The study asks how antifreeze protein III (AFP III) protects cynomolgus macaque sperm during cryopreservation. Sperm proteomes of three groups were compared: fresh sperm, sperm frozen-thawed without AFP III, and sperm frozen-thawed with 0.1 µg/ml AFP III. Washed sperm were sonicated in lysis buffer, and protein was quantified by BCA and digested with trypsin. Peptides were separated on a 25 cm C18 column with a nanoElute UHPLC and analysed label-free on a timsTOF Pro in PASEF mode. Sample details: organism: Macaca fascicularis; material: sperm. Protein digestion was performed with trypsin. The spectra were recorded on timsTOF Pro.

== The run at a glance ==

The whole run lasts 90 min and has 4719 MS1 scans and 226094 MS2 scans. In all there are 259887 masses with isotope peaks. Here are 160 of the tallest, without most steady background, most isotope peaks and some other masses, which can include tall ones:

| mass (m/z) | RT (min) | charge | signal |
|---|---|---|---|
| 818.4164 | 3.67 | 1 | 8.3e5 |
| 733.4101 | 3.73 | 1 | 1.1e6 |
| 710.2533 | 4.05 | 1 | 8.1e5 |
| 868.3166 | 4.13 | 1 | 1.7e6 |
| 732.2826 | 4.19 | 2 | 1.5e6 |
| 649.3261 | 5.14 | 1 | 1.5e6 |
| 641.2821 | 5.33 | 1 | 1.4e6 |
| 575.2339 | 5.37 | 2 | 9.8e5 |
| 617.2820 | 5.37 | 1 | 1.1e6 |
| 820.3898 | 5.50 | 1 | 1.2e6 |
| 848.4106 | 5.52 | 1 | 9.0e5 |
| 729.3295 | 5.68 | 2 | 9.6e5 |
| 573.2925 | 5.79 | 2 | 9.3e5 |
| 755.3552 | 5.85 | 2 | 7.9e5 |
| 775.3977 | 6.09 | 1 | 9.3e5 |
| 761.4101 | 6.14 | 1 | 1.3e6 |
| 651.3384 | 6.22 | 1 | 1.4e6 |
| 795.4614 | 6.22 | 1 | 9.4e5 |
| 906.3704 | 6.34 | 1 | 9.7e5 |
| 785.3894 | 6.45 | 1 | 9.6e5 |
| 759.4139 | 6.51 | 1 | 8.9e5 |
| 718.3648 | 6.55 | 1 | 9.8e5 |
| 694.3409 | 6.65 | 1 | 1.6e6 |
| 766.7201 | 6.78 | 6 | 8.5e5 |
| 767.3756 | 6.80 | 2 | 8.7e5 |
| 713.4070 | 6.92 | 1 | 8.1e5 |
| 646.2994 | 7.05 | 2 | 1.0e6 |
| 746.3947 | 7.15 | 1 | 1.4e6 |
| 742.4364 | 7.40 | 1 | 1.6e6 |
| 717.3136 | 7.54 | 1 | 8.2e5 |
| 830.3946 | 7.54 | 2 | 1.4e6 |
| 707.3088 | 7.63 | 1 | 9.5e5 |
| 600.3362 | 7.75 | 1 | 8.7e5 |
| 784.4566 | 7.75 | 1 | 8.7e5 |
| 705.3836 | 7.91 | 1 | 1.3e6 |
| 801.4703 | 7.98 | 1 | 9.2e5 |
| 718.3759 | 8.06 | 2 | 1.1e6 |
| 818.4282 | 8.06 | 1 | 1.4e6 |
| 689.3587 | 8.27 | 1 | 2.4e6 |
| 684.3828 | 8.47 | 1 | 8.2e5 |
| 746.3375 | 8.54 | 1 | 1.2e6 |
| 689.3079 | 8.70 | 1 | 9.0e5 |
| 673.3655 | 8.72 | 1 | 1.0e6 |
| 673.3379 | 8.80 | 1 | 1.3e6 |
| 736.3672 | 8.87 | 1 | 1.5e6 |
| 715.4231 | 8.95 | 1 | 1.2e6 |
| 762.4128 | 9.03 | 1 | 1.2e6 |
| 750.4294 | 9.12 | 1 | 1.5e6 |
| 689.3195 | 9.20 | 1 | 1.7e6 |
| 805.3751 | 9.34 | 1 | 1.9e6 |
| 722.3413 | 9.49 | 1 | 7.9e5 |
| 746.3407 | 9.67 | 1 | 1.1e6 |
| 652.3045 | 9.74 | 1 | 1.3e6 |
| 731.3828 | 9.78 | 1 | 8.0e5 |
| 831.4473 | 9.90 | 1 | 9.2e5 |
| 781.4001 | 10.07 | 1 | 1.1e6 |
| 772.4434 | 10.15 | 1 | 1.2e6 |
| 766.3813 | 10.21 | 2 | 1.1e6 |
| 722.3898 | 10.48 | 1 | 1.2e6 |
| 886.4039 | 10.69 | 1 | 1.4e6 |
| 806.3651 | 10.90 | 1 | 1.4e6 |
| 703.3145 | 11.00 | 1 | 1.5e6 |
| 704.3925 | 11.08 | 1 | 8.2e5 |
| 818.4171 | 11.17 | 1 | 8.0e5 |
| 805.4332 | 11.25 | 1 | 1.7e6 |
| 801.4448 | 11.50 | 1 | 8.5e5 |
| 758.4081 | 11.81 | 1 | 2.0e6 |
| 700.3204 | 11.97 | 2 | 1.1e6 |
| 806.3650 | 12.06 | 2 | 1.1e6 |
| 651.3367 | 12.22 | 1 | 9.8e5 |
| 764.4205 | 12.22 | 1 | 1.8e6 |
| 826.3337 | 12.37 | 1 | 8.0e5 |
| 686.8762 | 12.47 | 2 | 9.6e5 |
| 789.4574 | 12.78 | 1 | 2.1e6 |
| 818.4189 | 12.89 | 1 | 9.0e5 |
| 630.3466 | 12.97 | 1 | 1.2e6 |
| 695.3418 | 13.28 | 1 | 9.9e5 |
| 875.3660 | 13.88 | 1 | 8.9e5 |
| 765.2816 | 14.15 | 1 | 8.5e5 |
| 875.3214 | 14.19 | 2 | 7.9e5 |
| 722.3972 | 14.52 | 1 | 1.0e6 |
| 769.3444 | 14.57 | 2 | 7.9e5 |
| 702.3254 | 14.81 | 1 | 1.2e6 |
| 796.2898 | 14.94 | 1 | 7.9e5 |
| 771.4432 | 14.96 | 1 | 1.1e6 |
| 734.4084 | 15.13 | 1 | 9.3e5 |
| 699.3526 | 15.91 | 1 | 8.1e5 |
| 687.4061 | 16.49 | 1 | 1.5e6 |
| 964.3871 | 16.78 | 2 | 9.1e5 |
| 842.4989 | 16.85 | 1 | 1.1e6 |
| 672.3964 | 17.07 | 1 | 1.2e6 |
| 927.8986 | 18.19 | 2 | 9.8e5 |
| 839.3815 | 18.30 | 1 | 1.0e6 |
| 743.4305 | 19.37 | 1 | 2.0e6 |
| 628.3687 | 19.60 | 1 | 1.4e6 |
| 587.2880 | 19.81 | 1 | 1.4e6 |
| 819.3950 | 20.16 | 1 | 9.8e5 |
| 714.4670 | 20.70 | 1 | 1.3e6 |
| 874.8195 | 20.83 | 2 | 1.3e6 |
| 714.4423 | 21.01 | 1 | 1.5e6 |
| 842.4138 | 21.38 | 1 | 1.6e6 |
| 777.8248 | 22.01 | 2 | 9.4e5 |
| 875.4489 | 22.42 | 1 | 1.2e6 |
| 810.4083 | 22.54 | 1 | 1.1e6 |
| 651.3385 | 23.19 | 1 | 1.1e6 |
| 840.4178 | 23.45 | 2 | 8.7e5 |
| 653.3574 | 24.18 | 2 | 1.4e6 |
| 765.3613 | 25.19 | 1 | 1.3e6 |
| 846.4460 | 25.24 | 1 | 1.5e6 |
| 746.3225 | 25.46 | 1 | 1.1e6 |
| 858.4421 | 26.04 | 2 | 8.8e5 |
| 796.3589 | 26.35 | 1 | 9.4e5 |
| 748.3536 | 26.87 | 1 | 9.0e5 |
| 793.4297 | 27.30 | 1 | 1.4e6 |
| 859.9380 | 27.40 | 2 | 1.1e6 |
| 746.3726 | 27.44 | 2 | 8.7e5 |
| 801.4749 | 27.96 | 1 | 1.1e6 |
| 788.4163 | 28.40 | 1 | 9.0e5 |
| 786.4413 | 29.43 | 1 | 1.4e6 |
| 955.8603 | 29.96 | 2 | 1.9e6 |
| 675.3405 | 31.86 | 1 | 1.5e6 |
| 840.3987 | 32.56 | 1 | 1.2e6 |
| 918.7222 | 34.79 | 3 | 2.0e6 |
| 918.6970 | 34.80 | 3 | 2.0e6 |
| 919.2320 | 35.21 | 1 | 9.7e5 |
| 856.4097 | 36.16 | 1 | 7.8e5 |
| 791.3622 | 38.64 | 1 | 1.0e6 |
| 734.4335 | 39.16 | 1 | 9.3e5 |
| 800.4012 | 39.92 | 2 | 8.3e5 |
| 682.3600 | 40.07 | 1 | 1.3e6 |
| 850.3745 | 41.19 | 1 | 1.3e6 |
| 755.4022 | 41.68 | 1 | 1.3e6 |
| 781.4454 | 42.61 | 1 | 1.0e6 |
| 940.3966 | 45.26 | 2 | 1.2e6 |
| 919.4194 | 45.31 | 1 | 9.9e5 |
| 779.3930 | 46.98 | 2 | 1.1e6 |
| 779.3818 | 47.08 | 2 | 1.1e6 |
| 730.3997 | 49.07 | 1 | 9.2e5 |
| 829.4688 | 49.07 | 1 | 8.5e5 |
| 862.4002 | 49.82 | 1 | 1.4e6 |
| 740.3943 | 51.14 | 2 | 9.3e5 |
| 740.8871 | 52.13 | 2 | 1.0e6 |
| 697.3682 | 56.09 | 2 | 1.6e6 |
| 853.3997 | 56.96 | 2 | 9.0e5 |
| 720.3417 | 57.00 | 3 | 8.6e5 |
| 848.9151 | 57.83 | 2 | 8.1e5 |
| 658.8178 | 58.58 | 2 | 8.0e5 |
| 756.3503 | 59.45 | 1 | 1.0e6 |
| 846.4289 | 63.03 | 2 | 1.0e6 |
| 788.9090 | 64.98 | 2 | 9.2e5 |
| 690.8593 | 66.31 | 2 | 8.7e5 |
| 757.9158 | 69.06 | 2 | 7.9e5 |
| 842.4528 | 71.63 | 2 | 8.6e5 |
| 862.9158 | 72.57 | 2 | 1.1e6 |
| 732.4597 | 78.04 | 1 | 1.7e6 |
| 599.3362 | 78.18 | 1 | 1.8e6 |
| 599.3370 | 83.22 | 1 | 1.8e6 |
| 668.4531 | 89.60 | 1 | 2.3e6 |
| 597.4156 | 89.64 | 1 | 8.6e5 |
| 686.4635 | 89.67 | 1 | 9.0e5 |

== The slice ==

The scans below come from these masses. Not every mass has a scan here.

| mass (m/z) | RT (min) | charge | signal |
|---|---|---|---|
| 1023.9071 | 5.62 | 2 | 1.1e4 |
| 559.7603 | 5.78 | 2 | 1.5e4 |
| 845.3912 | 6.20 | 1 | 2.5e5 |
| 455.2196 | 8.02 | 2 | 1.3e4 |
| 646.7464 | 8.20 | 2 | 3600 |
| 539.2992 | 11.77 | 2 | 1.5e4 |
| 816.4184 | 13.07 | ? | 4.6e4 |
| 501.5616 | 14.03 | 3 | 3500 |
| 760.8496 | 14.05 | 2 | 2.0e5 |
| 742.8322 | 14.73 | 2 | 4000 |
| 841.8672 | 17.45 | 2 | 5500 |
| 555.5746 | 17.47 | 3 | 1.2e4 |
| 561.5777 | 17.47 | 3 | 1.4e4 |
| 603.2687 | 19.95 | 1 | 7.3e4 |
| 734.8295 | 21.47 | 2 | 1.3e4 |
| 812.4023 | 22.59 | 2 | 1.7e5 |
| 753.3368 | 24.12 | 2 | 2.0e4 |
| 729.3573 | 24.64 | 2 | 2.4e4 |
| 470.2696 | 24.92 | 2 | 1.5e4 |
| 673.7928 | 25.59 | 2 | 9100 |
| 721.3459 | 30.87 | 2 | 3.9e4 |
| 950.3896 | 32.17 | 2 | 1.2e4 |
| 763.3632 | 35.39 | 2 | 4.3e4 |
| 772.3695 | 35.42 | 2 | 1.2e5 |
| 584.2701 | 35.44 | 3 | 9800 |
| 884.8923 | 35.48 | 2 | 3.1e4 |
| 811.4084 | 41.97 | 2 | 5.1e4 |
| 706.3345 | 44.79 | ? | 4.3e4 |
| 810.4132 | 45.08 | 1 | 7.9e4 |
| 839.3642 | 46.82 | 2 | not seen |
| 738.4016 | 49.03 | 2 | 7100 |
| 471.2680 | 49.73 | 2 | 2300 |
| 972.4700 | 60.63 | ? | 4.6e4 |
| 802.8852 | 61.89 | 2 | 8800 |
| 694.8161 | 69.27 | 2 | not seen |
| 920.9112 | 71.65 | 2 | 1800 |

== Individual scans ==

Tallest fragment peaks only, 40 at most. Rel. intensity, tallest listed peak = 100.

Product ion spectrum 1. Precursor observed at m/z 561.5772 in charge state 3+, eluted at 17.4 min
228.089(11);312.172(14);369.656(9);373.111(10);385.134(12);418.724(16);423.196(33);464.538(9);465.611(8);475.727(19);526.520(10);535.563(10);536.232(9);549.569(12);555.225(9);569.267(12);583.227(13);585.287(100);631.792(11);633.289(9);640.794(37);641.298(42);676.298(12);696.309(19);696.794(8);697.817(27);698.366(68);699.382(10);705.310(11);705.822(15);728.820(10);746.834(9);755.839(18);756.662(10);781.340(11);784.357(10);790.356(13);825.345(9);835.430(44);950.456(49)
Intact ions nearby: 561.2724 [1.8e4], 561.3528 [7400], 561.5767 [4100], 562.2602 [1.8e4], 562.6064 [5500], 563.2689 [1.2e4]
Identified fragments: {"y2": 312.172, "y4": 585.287, "y5": 698.366, "y6": 835.430, "y7": 950.456, "y7²⁺": 475.727, "y10²⁺": 640.794, "y11²⁺": 705.310, "y12²⁺": 755.839, "y13²⁺": 784.357, "y10-H2O²⁺": 631.792, "y11-H2O²⁺": 696.309, "y11-NH3²⁺": 696.794, "y12-H2O²⁺": 746.834, "b4-H2O": 385.134, "int GIDH": 423.196, "y10²⁺+i": 641.298}
Potential peptides:
  DGTEC[Carbamidomethyl]GIDHIC[Carbamidomethyl]IHR 0.99

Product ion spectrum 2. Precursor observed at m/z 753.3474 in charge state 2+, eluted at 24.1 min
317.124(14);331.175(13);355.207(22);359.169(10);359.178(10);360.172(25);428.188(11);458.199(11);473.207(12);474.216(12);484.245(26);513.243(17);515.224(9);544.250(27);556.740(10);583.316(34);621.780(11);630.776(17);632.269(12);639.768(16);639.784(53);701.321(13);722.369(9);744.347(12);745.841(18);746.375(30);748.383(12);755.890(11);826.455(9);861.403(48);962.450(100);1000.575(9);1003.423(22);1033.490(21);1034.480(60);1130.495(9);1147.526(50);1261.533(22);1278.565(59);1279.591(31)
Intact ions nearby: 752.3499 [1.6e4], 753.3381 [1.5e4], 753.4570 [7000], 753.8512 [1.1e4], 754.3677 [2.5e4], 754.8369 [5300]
Identified fragments: {"y3": 355.207, "y4": 484.245, "y5": 583.316, "y6": 746.375, "y7": 861.403, "y8": 962.450, "y9": 1033.490, "y10": 1147.526, "y11": 1278.565, "y11²⁺": 639.784, "b3": 359.178, "b4": 473.207, "b5": 544.250, "y10-NH3": 1130.495, "y11-NH3": 1261.533, "y11-H2O²⁺": 630.776, "a3": 331.175, "p-H2O²⁺": 744.347, "int MNA": 317.124, "int IMN": 359.169}
Potential peptides:
  NIMNATDYVEHAK 0.99

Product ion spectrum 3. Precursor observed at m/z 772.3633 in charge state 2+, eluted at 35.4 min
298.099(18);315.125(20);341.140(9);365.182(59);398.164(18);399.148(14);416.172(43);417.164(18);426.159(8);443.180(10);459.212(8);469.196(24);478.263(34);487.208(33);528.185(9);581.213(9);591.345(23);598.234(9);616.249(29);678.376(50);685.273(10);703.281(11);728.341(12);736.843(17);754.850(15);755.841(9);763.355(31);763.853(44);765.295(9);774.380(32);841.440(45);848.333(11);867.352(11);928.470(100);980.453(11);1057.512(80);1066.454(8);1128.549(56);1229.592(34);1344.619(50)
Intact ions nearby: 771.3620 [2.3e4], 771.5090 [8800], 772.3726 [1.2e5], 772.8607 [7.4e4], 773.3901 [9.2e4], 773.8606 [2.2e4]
Identified fragments: {"y3": 365.182, "y4": 478.263, "y5": 591.345, "y6": 678.376, "y7": 841.440, "y8": 928.470, "y9": 1057.512, "y10": 1128.549, "y11": 1229.592, "y12": 1344.619, "y13²⁺": 736.843, "b3": 315.125, "b4": 416.172, "b5": 487.208, "b6": 616.249, "b7": 703.281, "b10": 1066.454, "b3-NH3": 298.099, "b4-H2O": 398.164, "b4-NH3": 399.148, "b5-H2O": 469.196, "b6-H2O": 598.234, "b7-H2O": 685.273, "b8-H2O": 848.333, "a5": 459.212, "p-H2O²⁺": 763.355, "p-NH3²⁺": 763.853}
Potential peptides:
  AQDTAESYSLISMK 0.99

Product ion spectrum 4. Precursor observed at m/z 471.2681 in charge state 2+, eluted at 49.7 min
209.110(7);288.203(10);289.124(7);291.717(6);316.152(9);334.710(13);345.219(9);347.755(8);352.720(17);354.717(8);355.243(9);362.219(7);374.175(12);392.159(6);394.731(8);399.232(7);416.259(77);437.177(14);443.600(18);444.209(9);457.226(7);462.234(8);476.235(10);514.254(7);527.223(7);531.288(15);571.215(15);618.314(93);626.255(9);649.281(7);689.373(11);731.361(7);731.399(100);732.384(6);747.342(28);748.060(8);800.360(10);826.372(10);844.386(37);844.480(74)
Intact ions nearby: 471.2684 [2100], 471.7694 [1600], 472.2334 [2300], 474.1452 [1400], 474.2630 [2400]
Identified fragments: {"y2": 288.203, "y3": 345.219, "y4": 416.259, "y5": 531.288, "y6": 618.314, "y7": 731.399, "y8": 844.480, "y4-NH3": 399.232, "y5-NH3": 514.254}
Potential peptides:
  PLISDAGLR 0.99

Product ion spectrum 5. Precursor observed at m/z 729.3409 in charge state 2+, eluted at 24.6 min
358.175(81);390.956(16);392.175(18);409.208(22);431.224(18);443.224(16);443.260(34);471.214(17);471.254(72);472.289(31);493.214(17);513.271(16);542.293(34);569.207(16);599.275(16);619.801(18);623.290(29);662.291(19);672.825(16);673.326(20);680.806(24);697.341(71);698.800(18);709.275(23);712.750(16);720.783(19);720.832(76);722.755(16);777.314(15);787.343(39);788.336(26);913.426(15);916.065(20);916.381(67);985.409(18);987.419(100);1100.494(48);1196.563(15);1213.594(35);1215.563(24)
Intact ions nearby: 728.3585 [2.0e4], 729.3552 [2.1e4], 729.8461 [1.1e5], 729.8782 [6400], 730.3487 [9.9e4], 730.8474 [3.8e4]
Identified fragments: {"y5": 513.271, "y7": 787.343, "y8": 916.381, "y9": 987.419, "y10": 1100.494, "y11": 1213.594, "y12²⁺": 680.806, "b3": 358.175, "b4": 471.254, "b5": 542.293, "y11-NH3": 1196.563, "a4": 443.260, "p-CH4SO²⁺": 697.341, "p-NH3²⁺": 720.832}
Potential peptides:
  PM[Oxidation]LLAENC[Carbamidomethyl]SPGPR 0.98

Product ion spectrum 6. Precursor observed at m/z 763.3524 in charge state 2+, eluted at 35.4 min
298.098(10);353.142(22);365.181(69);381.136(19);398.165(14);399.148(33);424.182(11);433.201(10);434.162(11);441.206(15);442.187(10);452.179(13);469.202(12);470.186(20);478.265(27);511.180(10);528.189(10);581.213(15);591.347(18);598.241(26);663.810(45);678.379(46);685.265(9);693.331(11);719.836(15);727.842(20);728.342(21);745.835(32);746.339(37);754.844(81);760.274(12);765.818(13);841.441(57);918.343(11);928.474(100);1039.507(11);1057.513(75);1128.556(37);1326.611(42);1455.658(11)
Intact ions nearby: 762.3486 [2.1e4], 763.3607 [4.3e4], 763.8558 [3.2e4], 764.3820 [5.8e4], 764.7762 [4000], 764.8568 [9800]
Identified fragments: {"y3": 365.181, "y4": 478.265, "y5": 591.347, "y6": 678.379, "y7": 841.441, "y8": 928.474, "y9": 1057.513, "y10": 1128.556, "y12": 1326.611, "y12²⁺": 663.810, "y13²⁺": 727.842, "b4": 398.165, "b5": 469.202, "b6": 598.241, "b7": 685.265, "y9-H2O": 1039.507, "b3-NH3": 298.098, "b4-NH3": 381.136, "b6-NH3": 581.213, "b9-NH3": 918.343, "a5": 441.206, "p-NH3²⁺": 754.844, "int DT[Dehydrated]AE": 399.148, "y13²⁺+i": 728.342}
Potential peptides:
  AQDT[Dehydrated]AESYSLISMK 0.50
  AQD[Dehydrated]TAESYSLISMK 0.40
The site of the modification is ambiguous.

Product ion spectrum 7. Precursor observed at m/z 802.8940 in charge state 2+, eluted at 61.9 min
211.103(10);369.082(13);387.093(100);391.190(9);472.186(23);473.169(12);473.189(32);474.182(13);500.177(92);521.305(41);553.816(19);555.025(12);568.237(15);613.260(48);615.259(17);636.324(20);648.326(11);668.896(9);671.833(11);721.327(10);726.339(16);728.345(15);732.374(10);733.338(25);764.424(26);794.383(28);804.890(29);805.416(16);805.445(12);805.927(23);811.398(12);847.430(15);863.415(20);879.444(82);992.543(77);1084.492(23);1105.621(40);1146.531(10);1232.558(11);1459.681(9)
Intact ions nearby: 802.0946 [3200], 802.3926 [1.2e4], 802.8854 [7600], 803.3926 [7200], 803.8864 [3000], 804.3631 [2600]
Identified fragments: {"y4": 521.305, "y5": 636.324, "y6": 764.424, "y7": 879.444, "y8": 992.543, "y9": 1105.621, "b3": 387.093, "b4": 500.177, "b5": 613.260, "b6": 726.339, "b9": 1084.492, "b3-H2O": 369.082, "b12-NH3²⁺": 721.327, "a4": 472.186, "p-NH3²⁺": 794.383}
Potential peptides:
  C[Carbamidomethyl]EN[Ammonia-loss]LLLDKDFNIK 0.75

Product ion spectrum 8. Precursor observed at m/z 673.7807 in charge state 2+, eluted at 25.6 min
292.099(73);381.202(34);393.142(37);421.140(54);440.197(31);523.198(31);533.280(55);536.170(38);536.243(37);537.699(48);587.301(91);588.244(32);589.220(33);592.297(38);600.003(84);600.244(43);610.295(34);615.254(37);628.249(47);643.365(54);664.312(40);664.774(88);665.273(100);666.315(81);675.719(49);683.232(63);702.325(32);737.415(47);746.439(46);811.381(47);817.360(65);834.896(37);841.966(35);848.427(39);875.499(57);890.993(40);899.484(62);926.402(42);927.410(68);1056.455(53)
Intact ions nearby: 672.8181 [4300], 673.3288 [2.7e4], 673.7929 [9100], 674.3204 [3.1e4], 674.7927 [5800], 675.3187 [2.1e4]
Identified fragments: {"y4": 533.280, "y5": 664.312, "y6": 811.381, "y7": 926.402, "b3": 292.099, "b4": 421.140, "b5": 536.170, "b6": 683.232, "y9-NH3²⁺": 588.244, "p-H2O²⁺": 664.774, "p-H2O²⁺+i": 665.273}
Potential peptides:
  GN[Ammonia-loss]HEDFMMNLR 0.35

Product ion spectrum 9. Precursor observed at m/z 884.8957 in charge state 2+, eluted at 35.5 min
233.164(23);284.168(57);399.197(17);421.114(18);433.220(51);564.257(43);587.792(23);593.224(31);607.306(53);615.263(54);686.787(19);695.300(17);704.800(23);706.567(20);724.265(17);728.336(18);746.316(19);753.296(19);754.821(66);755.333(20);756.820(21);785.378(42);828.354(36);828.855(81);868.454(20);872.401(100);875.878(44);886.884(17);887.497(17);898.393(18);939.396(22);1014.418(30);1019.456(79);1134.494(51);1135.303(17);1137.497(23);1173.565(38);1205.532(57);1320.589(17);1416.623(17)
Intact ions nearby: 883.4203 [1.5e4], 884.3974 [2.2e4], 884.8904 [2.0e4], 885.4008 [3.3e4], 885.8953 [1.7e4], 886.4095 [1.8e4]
Identified fragments: {"y2": 284.168, "y3": 399.197, "y5": 615.263, "y6": 728.336, "y7": 785.378, "y8": 872.401, "y9": 1019.456, "y10": 1134.494, "y11": 1205.532, "y12": 1320.589, "y14²⁺": 754.821, "y15²⁺": 828.354, "b5": 564.257, "y13-H2O²⁺": 695.300, "y14-NH3²⁺": 746.316, "a2": 233.164, "p-H2O²⁺": 875.878}
Potential peptides:
  IFTSDADFSGITDDHK 0.99

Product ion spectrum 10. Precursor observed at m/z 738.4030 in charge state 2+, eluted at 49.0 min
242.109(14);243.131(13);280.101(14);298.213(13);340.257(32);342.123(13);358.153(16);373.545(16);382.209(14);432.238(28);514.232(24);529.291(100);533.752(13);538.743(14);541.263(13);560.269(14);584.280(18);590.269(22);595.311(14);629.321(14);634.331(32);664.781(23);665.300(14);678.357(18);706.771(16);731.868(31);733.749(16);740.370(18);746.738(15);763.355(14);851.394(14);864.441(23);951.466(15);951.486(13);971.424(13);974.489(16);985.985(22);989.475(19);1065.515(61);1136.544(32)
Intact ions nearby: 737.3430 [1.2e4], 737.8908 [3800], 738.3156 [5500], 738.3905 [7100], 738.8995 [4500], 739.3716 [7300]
Identified fragments: {"y4": 432.238, "y5": 529.291, "y7²⁺": 382.209, "y8": 864.441, "y9": 951.486, "y11": 1065.515, "y12": 1136.544, "b3": 340.257, "y12-NH3²⁺": 560.269, "int ILA": 298.213}
Potential peptides:
  IILAGGSTSFPGLDK 0.99

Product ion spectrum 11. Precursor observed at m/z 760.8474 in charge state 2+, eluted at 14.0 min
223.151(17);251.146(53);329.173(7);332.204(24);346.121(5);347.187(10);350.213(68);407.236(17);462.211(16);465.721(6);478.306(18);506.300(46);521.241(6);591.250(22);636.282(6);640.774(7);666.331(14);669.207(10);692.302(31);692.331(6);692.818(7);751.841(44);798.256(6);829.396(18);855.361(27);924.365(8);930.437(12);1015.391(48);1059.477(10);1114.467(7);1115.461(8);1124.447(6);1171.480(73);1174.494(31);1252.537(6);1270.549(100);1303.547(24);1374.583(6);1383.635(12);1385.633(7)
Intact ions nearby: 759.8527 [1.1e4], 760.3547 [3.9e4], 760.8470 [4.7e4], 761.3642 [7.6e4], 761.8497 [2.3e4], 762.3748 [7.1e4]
Identified fragments: {"y3": 347.187, "y4": 462.211, "y5": 591.250, "y6": 692.302, "y7": 855.361, "y8": 1015.391, "y9": 1114.467, "y10": 1171.480, "y11": 1270.549, "y12": 1383.635, "b2": 251.146, "b3": 350.213, "b4": 407.236, "b5": 506.300, "b6": 666.331, "b7": 829.396, "b8": 930.437, "b8²⁺": 465.721, "b9": 1059.477, "b10": 1174.494, "b11": 1303.547, "b12": 1374.583, "y3-H2O": 329.173, "y11-H2O": 1252.537, "b3-H2O": 332.204, "b9-H2O²⁺": 521.241, "a2": 223.151, "a5": 478.306, "p-H2O²⁺": 751.841, "int TED": 346.121}
Potential peptides:
  HLVGVC[Carbamidomethyl]YTEDEAK 0.99

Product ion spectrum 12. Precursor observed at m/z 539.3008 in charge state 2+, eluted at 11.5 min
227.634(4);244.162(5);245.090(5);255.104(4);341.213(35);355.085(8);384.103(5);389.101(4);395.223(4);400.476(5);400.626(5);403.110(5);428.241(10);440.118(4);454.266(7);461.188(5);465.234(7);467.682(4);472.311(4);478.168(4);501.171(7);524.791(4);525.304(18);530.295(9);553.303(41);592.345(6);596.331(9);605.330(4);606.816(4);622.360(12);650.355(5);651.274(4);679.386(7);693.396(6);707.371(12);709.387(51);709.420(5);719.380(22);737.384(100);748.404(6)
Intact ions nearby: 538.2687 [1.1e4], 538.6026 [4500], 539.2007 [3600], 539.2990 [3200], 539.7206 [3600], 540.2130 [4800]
Identified fragments: {"y2": 244.162, "y3": 341.213, "y4": 428.241, "y5": 525.304, "y6": 596.331, "y7": 709.420, "b5": 553.303, "b6": 650.355, "b7": 737.384, "y8-NH3²⁺": 395.223, "b2-NH3": 255.104, "b4-NH3": 465.234, "b7-H2O": 719.380, "a6": 622.360, "a7": 709.387, "p-H2O²⁺": 530.295}
Potential peptides:
  DRPLAPSPPK 0.99

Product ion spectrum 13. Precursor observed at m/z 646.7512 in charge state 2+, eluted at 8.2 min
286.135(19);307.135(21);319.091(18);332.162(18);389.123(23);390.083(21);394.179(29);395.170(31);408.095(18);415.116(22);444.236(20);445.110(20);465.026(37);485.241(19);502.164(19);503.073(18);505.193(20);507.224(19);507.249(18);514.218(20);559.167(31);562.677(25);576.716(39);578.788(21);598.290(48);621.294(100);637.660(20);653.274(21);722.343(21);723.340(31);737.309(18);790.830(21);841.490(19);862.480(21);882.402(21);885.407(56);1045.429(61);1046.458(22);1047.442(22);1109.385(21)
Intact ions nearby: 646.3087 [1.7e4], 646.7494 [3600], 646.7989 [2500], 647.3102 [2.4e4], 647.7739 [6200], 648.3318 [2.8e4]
Identified fragments: {"y2": 307.135, "y3": 394.179, "y4": 507.249, "y5": 621.294, "y6": 722.343, "y7": 885.407, "y8": 1045.429, "b3": 408.095, "y8-H2O²⁺": 514.218, "b3-H2O": 390.083}
Potential peptides:
  C[Carbamidomethyl]SC[Carbamidomethyl]YTNLSC[Carbamidomethyl]K 0.99

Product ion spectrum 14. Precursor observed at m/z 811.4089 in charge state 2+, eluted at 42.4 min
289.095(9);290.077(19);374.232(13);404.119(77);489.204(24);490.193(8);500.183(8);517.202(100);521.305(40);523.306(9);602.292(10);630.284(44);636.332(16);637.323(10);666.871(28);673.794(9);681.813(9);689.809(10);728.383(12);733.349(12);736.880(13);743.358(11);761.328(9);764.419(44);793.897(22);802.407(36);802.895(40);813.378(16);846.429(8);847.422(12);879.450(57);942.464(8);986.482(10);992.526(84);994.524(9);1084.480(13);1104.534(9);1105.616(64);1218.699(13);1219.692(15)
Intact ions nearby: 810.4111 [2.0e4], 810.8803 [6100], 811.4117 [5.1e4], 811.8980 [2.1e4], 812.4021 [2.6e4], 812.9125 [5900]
Identified fragments: {"y3": 374.232, "y4": 521.305, "y5": 636.332, "y6": 764.419, "y7": 879.450, "y8": 992.526, "y9": 1105.616, "y10": 1218.699, "y11²⁺": 666.871, "b2": 290.077, "b3": 404.119, "b4": 517.202, "b5": 630.284, "b6": 743.358, "b8": 986.482, "b11²⁺": 681.813, "b4-NH3": 500.183, "b9-NH3": 1084.480, "a4": 489.204, "a5": 602.292, "p-H2O²⁺": 802.407, "p-NH3²⁺": 802.895, "y10+i": 1219.692}
Potential peptides:
  C[Carbamidomethyl]ENLLLDKDFNIK 0.99

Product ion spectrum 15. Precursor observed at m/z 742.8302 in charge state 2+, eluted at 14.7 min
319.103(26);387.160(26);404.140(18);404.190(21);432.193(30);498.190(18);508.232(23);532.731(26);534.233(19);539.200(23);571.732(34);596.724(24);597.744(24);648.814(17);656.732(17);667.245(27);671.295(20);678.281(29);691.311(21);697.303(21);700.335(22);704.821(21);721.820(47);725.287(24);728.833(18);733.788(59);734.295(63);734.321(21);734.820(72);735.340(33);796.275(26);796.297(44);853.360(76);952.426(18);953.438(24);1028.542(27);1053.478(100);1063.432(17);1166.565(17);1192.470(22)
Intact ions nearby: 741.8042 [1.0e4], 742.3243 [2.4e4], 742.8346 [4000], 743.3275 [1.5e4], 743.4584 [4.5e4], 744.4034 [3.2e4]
Identified fragments: {"y8": 853.360, "y9": 952.426, "y10": 1053.478, "y11": 1166.565, "b3": 319.103, "b4": 432.193, "a4": 404.190, "p-NH3²⁺": 734.321}
Potential peptides:
  M[Oxidation]GNITVDSSSGC[Carbamidomethyl]LK 0.90

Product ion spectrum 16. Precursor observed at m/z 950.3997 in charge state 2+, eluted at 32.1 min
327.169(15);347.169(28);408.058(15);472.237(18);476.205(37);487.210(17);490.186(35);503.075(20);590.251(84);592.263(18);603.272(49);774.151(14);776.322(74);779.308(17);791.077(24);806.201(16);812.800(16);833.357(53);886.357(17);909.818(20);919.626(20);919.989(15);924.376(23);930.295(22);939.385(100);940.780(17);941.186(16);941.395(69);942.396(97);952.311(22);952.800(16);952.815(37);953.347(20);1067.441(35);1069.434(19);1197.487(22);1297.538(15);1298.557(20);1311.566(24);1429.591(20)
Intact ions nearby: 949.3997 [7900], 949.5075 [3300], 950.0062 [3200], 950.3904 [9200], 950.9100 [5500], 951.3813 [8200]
Identified fragments: {"y3": 347.169, "y4": 476.205, "y5": 590.251, "y6": 776.322, "y7": 939.385, "y8": 1067.441, "y10": 1297.538, "b5": 603.272, "b7": 833.357, "p-H2O²⁺": 941.395, "int QTEQ": 487.210}
Potential peptides:
  LTEMQTEQYWNEGDR 0.99

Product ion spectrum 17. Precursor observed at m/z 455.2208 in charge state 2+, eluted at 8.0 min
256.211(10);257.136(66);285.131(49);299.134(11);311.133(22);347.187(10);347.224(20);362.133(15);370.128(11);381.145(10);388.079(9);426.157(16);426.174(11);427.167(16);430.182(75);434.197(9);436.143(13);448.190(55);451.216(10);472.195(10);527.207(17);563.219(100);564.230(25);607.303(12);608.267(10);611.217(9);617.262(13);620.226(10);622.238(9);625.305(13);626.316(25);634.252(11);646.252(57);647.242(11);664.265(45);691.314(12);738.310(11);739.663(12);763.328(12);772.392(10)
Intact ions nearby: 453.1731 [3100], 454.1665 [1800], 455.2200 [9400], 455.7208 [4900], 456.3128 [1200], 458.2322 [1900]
Identified fragments: {"y3": 347.224, "y5": 625.305, "y6": 772.392, "b2": 285.131, "b3": 448.190, "b4": 563.219, "b5": 664.265, "b6": 763.328, "y5-H2O": 607.303, "b3-H2O": 430.182, "b5-H2O": 646.252, "a2": 257.136, "int FY": 311.133, "int FYDT": 527.207}
Potential peptides:
  HFYDTVK 0.98

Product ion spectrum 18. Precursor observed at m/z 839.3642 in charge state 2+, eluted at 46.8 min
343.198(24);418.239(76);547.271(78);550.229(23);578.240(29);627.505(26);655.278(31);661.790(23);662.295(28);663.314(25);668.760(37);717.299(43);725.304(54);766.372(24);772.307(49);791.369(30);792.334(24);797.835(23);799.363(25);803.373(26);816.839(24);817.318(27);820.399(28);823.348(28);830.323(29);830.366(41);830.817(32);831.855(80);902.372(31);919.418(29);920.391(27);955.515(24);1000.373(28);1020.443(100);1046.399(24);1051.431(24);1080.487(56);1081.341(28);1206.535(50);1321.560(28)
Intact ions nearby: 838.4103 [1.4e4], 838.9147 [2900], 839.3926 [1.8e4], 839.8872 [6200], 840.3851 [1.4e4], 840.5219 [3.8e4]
Identified fragments: {"y3": 418.239, "y6": 791.369, "y7": 919.418, "y8": 1020.443, "y9": 1206.535, "y10": 1321.560, "y11²⁺": 725.304, "y7-NH3": 902.372, "p-H2O²⁺": 830.366}
Potential peptides:
  DLQDWTQEDERDK 0.99

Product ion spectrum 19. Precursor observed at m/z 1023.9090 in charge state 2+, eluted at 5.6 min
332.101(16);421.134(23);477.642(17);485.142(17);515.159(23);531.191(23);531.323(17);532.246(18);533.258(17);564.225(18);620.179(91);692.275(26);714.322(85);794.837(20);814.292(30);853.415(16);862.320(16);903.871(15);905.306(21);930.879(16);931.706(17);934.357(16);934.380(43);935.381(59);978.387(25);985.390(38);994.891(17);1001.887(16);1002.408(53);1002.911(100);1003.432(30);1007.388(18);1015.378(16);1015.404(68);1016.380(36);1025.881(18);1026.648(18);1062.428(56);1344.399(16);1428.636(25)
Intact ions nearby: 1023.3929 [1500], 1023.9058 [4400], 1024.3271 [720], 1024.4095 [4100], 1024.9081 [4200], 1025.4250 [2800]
Identified fragments: {"y4": 532.246, "y5": 692.275, "y7": 934.380, "y8": 1062.428, "y11²⁺": 714.322, "b5": 620.179, "b7": 814.292, "b8": 985.390, "p-NH3²⁺": 1015.404, "int QNQC[Carbamidomethyl]": 531.191}
Potential peptides:
  GNQC[Carbamidomethyl]C[Carbamidomethyl]PPK[Carbamyl]QNQC[Carbamidomethyl]C[Carbamidomethyl]QPK 0.40

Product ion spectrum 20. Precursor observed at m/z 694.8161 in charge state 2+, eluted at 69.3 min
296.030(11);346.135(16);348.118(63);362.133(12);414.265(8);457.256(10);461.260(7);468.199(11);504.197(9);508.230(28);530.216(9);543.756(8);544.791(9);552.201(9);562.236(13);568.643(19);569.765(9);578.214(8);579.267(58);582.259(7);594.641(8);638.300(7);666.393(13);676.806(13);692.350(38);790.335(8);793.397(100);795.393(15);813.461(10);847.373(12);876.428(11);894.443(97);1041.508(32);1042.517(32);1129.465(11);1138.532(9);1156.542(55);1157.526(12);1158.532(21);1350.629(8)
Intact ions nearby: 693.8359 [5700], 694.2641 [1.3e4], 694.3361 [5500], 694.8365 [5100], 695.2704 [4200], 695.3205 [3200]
Identified fragments: {"y4": 508.230, "y5": 579.267, "y6": 692.350, "y7": 793.397, "y8": 894.443, "y9": 1041.508, "y10": 1156.542, "b3": 348.118, "y5-NH3": 562.236, "y8-H2O": 876.428, "y10-H2O": 1138.532, "y10-H2O²⁺": 569.765, "y9+i": 1042.517}
Potential peptides:
  TMDFTTLAAMMR 0.99

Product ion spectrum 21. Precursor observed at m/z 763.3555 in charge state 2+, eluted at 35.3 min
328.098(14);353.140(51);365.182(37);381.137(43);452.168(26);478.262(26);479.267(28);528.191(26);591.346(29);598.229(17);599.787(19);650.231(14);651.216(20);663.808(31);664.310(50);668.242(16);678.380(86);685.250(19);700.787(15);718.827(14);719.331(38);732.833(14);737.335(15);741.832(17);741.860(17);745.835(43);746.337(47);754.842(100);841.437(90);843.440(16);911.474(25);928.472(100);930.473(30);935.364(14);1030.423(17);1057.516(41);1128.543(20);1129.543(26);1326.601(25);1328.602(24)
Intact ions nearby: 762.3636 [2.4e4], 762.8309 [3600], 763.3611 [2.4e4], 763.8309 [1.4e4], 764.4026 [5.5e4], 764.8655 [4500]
Identified fragments: no ion series assigned
Potential peptides: no confident match

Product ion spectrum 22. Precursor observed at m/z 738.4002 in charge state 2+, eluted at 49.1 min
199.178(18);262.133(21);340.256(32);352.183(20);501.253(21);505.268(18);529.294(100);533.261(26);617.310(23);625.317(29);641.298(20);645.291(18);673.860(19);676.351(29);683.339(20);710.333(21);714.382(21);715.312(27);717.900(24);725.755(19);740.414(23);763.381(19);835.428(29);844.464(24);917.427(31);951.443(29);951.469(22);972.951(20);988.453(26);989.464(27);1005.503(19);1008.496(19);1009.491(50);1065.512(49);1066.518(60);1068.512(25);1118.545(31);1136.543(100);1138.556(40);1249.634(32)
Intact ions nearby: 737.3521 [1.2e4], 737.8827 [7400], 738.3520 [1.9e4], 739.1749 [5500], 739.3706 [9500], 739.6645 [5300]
The same precursor as scan 10 and at about the same time. Shared peaks include scan 10's b3, y5, y9, y11 and y12.
Identified fragments: {"y5": 529.294, "y6": 676.351, "y9": 951.469, "y10": 1008.496, "y11": 1065.512, "y11²⁺": 533.261, "y12": 1136.543, "y13": 1249.634, "y13²⁺": 625.317, "b3": 340.256, "y12-H2O": 1118.545, "a2": 199.178, "y11+i": 1066.518}
Potential peptides:
  IILAGGSTSFPGLDK 0.90

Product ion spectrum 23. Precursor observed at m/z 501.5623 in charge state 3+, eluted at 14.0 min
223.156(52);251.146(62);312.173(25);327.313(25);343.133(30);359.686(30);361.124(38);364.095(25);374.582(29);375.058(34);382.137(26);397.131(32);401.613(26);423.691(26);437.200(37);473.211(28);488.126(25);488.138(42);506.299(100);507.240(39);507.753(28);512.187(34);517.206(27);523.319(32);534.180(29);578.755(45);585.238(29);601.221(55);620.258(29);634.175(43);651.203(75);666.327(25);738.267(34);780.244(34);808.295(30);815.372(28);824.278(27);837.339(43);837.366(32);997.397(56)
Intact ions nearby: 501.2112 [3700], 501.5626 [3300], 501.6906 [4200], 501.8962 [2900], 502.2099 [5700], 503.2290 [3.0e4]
Identified fragments: no ion series assigned
Potential peptides: no peptide assigned

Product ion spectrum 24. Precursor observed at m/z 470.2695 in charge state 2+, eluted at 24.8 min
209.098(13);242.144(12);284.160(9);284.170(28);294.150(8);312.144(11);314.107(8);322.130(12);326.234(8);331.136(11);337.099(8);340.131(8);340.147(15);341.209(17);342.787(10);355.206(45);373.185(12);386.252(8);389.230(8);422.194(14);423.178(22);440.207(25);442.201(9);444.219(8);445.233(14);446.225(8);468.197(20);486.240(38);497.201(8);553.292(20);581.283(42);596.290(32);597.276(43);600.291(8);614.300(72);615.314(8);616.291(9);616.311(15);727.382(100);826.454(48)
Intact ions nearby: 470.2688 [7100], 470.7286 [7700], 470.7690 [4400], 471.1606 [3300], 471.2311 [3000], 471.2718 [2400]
Identified fragments: {"y2": 284.170, "y3": 355.206, "y4": 486.240, "y5": 614.300, "y6": 727.382, "y7": 826.454, "b3": 326.234, "y5-NH3": 597.276, "int IQM": 373.185, "int QMAH": 468.197}
Potential peptides:
  LVIQMAHK 0.99

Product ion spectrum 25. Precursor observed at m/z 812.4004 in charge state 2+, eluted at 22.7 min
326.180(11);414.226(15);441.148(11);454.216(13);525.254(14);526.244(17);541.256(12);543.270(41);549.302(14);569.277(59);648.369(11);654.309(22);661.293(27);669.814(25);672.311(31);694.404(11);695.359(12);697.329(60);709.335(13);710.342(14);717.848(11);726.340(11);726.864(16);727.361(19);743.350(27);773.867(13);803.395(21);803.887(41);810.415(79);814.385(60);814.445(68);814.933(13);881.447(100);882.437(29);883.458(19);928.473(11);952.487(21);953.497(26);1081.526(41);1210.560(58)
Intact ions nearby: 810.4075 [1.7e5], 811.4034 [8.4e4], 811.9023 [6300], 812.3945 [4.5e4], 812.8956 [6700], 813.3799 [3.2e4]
Identified fragments: {"y4": 569.277, "y5": 697.329, "y6": 810.415, "y7": 881.447, "y8": 952.487, "y9": 1081.526, "y10": 1210.560, "y11²⁺": 669.814, "b4": 414.226, "b5": 543.270, "b6": 672.311, "b7": 743.350, "b8": 814.385, "y11-NH3²⁺": 661.293, "y12-NH3²⁺": 717.848, "b5-H2O": 525.254, "b5-NH3": 526.244, "b6-H2O": 654.309, "p-H2O²⁺": 803.395, "p-NH3²⁺": 803.887}
Potential peptides:
  ATLQEEAAIQQEHR 0.99

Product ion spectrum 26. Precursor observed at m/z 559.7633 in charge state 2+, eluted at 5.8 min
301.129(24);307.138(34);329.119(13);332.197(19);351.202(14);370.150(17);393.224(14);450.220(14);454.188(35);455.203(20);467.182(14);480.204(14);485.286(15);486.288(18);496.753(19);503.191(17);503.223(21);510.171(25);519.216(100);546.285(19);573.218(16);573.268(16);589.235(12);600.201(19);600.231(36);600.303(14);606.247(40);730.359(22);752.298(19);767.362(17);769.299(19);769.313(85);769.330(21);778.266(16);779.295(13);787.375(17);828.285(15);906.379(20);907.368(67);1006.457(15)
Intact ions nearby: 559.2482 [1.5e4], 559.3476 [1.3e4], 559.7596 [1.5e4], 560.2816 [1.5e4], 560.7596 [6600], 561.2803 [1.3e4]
Identified fragments: {"y2": 307.138, "y4": 519.216, "y5": 606.247, "y6": 769.313, "y7": 906.379, "y8²⁺": 503.223, "b5": 600.303, "y5-NH3": 589.235, "y6-NH3": 752.298}
Potential peptides:
  IVHYSPDC[Carbamidomethyl]K 0.99

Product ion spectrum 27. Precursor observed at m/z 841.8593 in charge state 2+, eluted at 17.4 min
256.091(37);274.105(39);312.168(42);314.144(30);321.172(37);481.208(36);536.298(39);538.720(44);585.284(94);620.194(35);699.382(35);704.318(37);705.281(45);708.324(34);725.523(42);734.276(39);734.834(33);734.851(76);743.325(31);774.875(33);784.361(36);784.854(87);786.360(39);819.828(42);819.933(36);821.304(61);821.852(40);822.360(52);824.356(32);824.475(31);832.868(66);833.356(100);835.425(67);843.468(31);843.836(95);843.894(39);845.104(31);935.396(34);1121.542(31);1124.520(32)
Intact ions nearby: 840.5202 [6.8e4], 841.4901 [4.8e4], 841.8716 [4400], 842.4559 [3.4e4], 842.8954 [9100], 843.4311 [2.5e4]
The same neutral mass as scan 1, in a different charge state and at about the same time. Recurring here: scan 1's y4, y6 and y13²⁺.
Identified fragments: {"y4": 585.284, "y6": 835.425, "y13²⁺": 784.361, "b3": 274.105, "b6": 620.194, "b3-H2O": 256.091, "p-H2O²⁺": 832.868, "p-NH3²⁺": 833.356}
Potential peptides:
  DGTEC[Carbamidomethyl]GIDHIC[Carbamidomethyl]IHR 0.90

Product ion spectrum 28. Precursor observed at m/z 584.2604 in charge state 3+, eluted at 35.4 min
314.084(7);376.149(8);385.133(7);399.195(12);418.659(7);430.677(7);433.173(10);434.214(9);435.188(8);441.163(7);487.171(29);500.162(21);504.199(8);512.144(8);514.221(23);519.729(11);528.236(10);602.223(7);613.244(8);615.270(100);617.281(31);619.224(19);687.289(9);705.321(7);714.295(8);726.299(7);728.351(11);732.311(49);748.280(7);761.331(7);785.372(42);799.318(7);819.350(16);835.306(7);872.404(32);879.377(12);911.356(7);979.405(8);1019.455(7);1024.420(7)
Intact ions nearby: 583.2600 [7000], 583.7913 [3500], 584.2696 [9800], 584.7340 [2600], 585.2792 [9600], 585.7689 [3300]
Identified fragments: {"y3": 399.195, "y4": 514.221, "y5": 615.270, "y6": 728.351, "y7": 785.372, "y8": 872.404, "y15²⁺": 819.350, "b6": 617.281, "b7": 732.311, "b8": 879.377, "b5-H2O": 528.236}
Potential peptides:
  IFT[Dehydrated]SDADFSGITDDHK 0.35
  IFTS[Dehydrated]DADFSGITDDHK 0.25
  IFTSD[Dehydrated]ADFSGITDDHK 0.20
  IFTSDAD[Dehydrated]FSGITDDHK 0.10
The site of the modification is ambiguous.

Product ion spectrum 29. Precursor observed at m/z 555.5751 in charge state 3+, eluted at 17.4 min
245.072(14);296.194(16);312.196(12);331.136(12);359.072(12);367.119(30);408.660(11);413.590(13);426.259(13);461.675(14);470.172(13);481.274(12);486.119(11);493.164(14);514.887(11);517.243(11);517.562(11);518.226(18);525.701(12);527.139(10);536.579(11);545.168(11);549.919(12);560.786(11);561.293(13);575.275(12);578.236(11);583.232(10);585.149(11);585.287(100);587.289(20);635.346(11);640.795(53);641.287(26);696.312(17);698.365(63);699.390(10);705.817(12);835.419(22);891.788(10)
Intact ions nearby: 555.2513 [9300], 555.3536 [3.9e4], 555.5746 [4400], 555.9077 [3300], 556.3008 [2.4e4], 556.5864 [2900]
Identified fragments: {"y4": 585.287, "y5": 698.365, "y6": 835.419, "y9²⁺": 560.786, "y10²⁺": 640.795, "y11²⁺": 696.312, "b5": 545.168, "b4-H2O": 367.119, "y9²⁺+i": 561.293}
Potential peptides:
  DGTE[Dehydrated]C[Carbamidomethyl]GIDHIC[Carbamidomethyl]IHR 0.35

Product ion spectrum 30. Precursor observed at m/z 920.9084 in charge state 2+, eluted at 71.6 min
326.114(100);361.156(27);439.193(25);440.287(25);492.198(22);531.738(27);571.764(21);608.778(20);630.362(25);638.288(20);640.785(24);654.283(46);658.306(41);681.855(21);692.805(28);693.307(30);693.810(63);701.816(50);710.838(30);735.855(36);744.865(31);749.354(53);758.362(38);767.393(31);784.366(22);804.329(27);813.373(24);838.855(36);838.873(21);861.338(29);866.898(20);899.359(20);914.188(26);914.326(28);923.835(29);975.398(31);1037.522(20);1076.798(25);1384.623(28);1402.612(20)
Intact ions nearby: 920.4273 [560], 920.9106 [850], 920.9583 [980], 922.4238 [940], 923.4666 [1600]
Identified fragments: {"y2": 326.114, "y3": 439.193, "y5": 654.283, "y9": 1037.522, "b7": 804.329, "b8": 861.338, "b9": 975.398, "b12²⁺": 658.306, "b13": 1402.612, "b13²⁺": 701.816, "b14²⁺": 758.362, "b13-H2O": 1384.623, "b13-H2O²⁺": 692.805, "b13-NH3²⁺": 693.307, "b14-H2O²⁺": 749.354}
Potential peptides:
  TDTAMHFGNLVQSIC[Carbamidomethyl]F 0.80

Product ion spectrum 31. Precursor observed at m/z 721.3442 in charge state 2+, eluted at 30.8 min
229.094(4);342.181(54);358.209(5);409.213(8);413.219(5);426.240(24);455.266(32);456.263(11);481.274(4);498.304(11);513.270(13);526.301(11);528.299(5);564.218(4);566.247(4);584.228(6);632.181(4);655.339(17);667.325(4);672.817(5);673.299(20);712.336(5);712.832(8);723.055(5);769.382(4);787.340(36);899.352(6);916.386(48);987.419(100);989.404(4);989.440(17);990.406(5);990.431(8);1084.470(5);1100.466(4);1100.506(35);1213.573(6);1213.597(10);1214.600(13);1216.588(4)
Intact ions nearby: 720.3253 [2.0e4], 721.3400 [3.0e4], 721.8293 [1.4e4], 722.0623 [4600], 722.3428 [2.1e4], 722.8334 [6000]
Relative to scan 5, the neutral mass is about 15.99 Da lighter. Recurring here: that scan's y5, y7, y8, y9, y10 and y11. Shifted by that mass, divided by the ion's charge: scan 5's b3 to 342.181, b4 to 455.266, b5 to 526.301, y12²⁺ to 672.817.
Identified fragments: {"y4": 426.240, "y5": 513.270, "y6": 673.299, "y7": 787.340, "y8": 916.386, "y9": 987.419, "y10": 1100.506, "y11": 1213.597, "y12²⁺": 672.817, "b2": 229.094, "b3": 342.181, "b4": 455.266, "b5": 526.301, "b6": 655.339, "b7": 769.382, "y4-NH3": 409.213, "y8-NH3": 899.352, "a5": 498.304, "p-H2O²⁺": 712.336, "p-NH3²⁺": 712.832, "int MLL": 358.209, "y11+i": 1214.600}
Potential peptides:
  PMLLAENC[Carbamidomethyl]SPGPR 0.99

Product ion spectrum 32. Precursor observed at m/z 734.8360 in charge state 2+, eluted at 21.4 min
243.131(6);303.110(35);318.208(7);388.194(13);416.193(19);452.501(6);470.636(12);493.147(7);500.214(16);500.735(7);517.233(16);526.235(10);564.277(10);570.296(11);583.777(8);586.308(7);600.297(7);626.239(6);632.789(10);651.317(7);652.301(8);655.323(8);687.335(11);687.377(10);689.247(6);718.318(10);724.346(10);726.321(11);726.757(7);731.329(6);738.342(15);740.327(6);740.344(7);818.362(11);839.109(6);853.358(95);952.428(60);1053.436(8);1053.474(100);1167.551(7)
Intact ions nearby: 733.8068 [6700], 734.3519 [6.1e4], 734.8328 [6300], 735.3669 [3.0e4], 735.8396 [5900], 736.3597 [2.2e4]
Against scan 15, this peptide measures about 15.99 Da lighter. The peaks in common include scan 15's y8, y9 and y10. Shifted by that mass: that scan's b3 to 303.110.
Identified fragments: {"y5": 564.277, "y6": 651.317, "y7": 738.342, "y8": 853.358, "y9": 952.428, "y10": 1053.474, "y11²⁺": 583.777, "b3": 303.110, "b4": 416.193, "b5": 517.233, "b7": 731.329, "b8": 818.362, "b5-NH3": 500.214, "p-NH3²⁺": 726.321}
Potential peptides:
  MGNITVDSSSGC[Carbamidomethyl]LK 0.99

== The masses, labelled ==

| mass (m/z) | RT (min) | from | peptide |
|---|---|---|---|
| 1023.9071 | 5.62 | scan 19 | GNQC[Carbamidomethyl]C[Carbamidomethyl]PPK[Carbamyl]QNQC[Carbamidomethyl]C[Carbamidomethyl]QPK (only a guess) |
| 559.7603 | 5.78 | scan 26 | IVHYSPDC[Carbamidomethyl]K |
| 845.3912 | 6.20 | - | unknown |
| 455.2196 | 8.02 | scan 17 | HFYDTVK |
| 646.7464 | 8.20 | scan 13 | C[Carbamidomethyl]SC[Carbamidomethyl]YTNLSC[Carbamidomethyl]K |
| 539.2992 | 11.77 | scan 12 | DRPLAPSPPK |
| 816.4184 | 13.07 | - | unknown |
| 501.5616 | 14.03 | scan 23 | unknown |
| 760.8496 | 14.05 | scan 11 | HLVGVC[Carbamidomethyl]YTEDEAK |
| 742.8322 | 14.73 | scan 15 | M[Oxidation]GNITVDSSSGC[Carbamidomethyl]LK |
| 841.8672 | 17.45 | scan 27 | DGTEC[Carbamidomethyl]GIDHIC[Carbamidomethyl]IHR |
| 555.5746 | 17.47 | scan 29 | DGTE[Dehydrated]C[Carbamidomethyl]GIDHIC[Carbamidomethyl]IHR (only a guess) |
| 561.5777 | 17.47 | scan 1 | DGTEC[Carbamidomethyl]GIDHIC[Carbamidomethyl]IHR |
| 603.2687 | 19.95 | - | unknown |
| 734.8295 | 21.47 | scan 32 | MGNITVDSSSGC[Carbamidomethyl]LK |
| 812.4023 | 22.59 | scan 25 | ATLQEEAAIQQEHR |
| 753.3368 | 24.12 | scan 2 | NIMNATDYVEHAK |
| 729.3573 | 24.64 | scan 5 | PM[Oxidation]LLAENC[Carbamidomethyl]SPGPR |
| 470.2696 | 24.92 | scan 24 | LVIQMAHK |
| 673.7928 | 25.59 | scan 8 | GN[Ammonia-loss]HEDFMMNLR (only a guess) |
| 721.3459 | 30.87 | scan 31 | PMLLAENC[Carbamidomethyl]SPGPR |
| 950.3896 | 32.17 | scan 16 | LTEMQTEQYWNEGDR |
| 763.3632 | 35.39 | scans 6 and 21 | AQDT[Dehydrated]AESYSLISMK (site uncertain) |
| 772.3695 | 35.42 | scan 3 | AQDTAESYSLISMK |
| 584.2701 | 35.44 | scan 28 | IFT[Dehydrated]SDADFSGITDDHK (site uncertain) |
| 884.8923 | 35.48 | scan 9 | IFTSDADFSGITDDHK |
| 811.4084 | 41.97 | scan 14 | C[Carbamidomethyl]ENLLLDKDFNIK |
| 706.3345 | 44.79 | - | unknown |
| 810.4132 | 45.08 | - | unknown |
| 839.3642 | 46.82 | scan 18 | DLQDWTQEDERDK |
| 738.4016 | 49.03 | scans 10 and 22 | IILAGGSTSFPGLDK |
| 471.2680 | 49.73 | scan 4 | PLISDAGLR |
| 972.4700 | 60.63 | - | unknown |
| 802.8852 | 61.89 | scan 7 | C[Carbamidomethyl]EN[Ammonia-loss]LLLDKDFNIK (uncertain) |
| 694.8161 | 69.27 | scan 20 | TMDFTTLAAMMR |
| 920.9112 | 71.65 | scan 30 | TDTAMHFGNLVQSIC[Carbamidomethyl]F (uncertain) |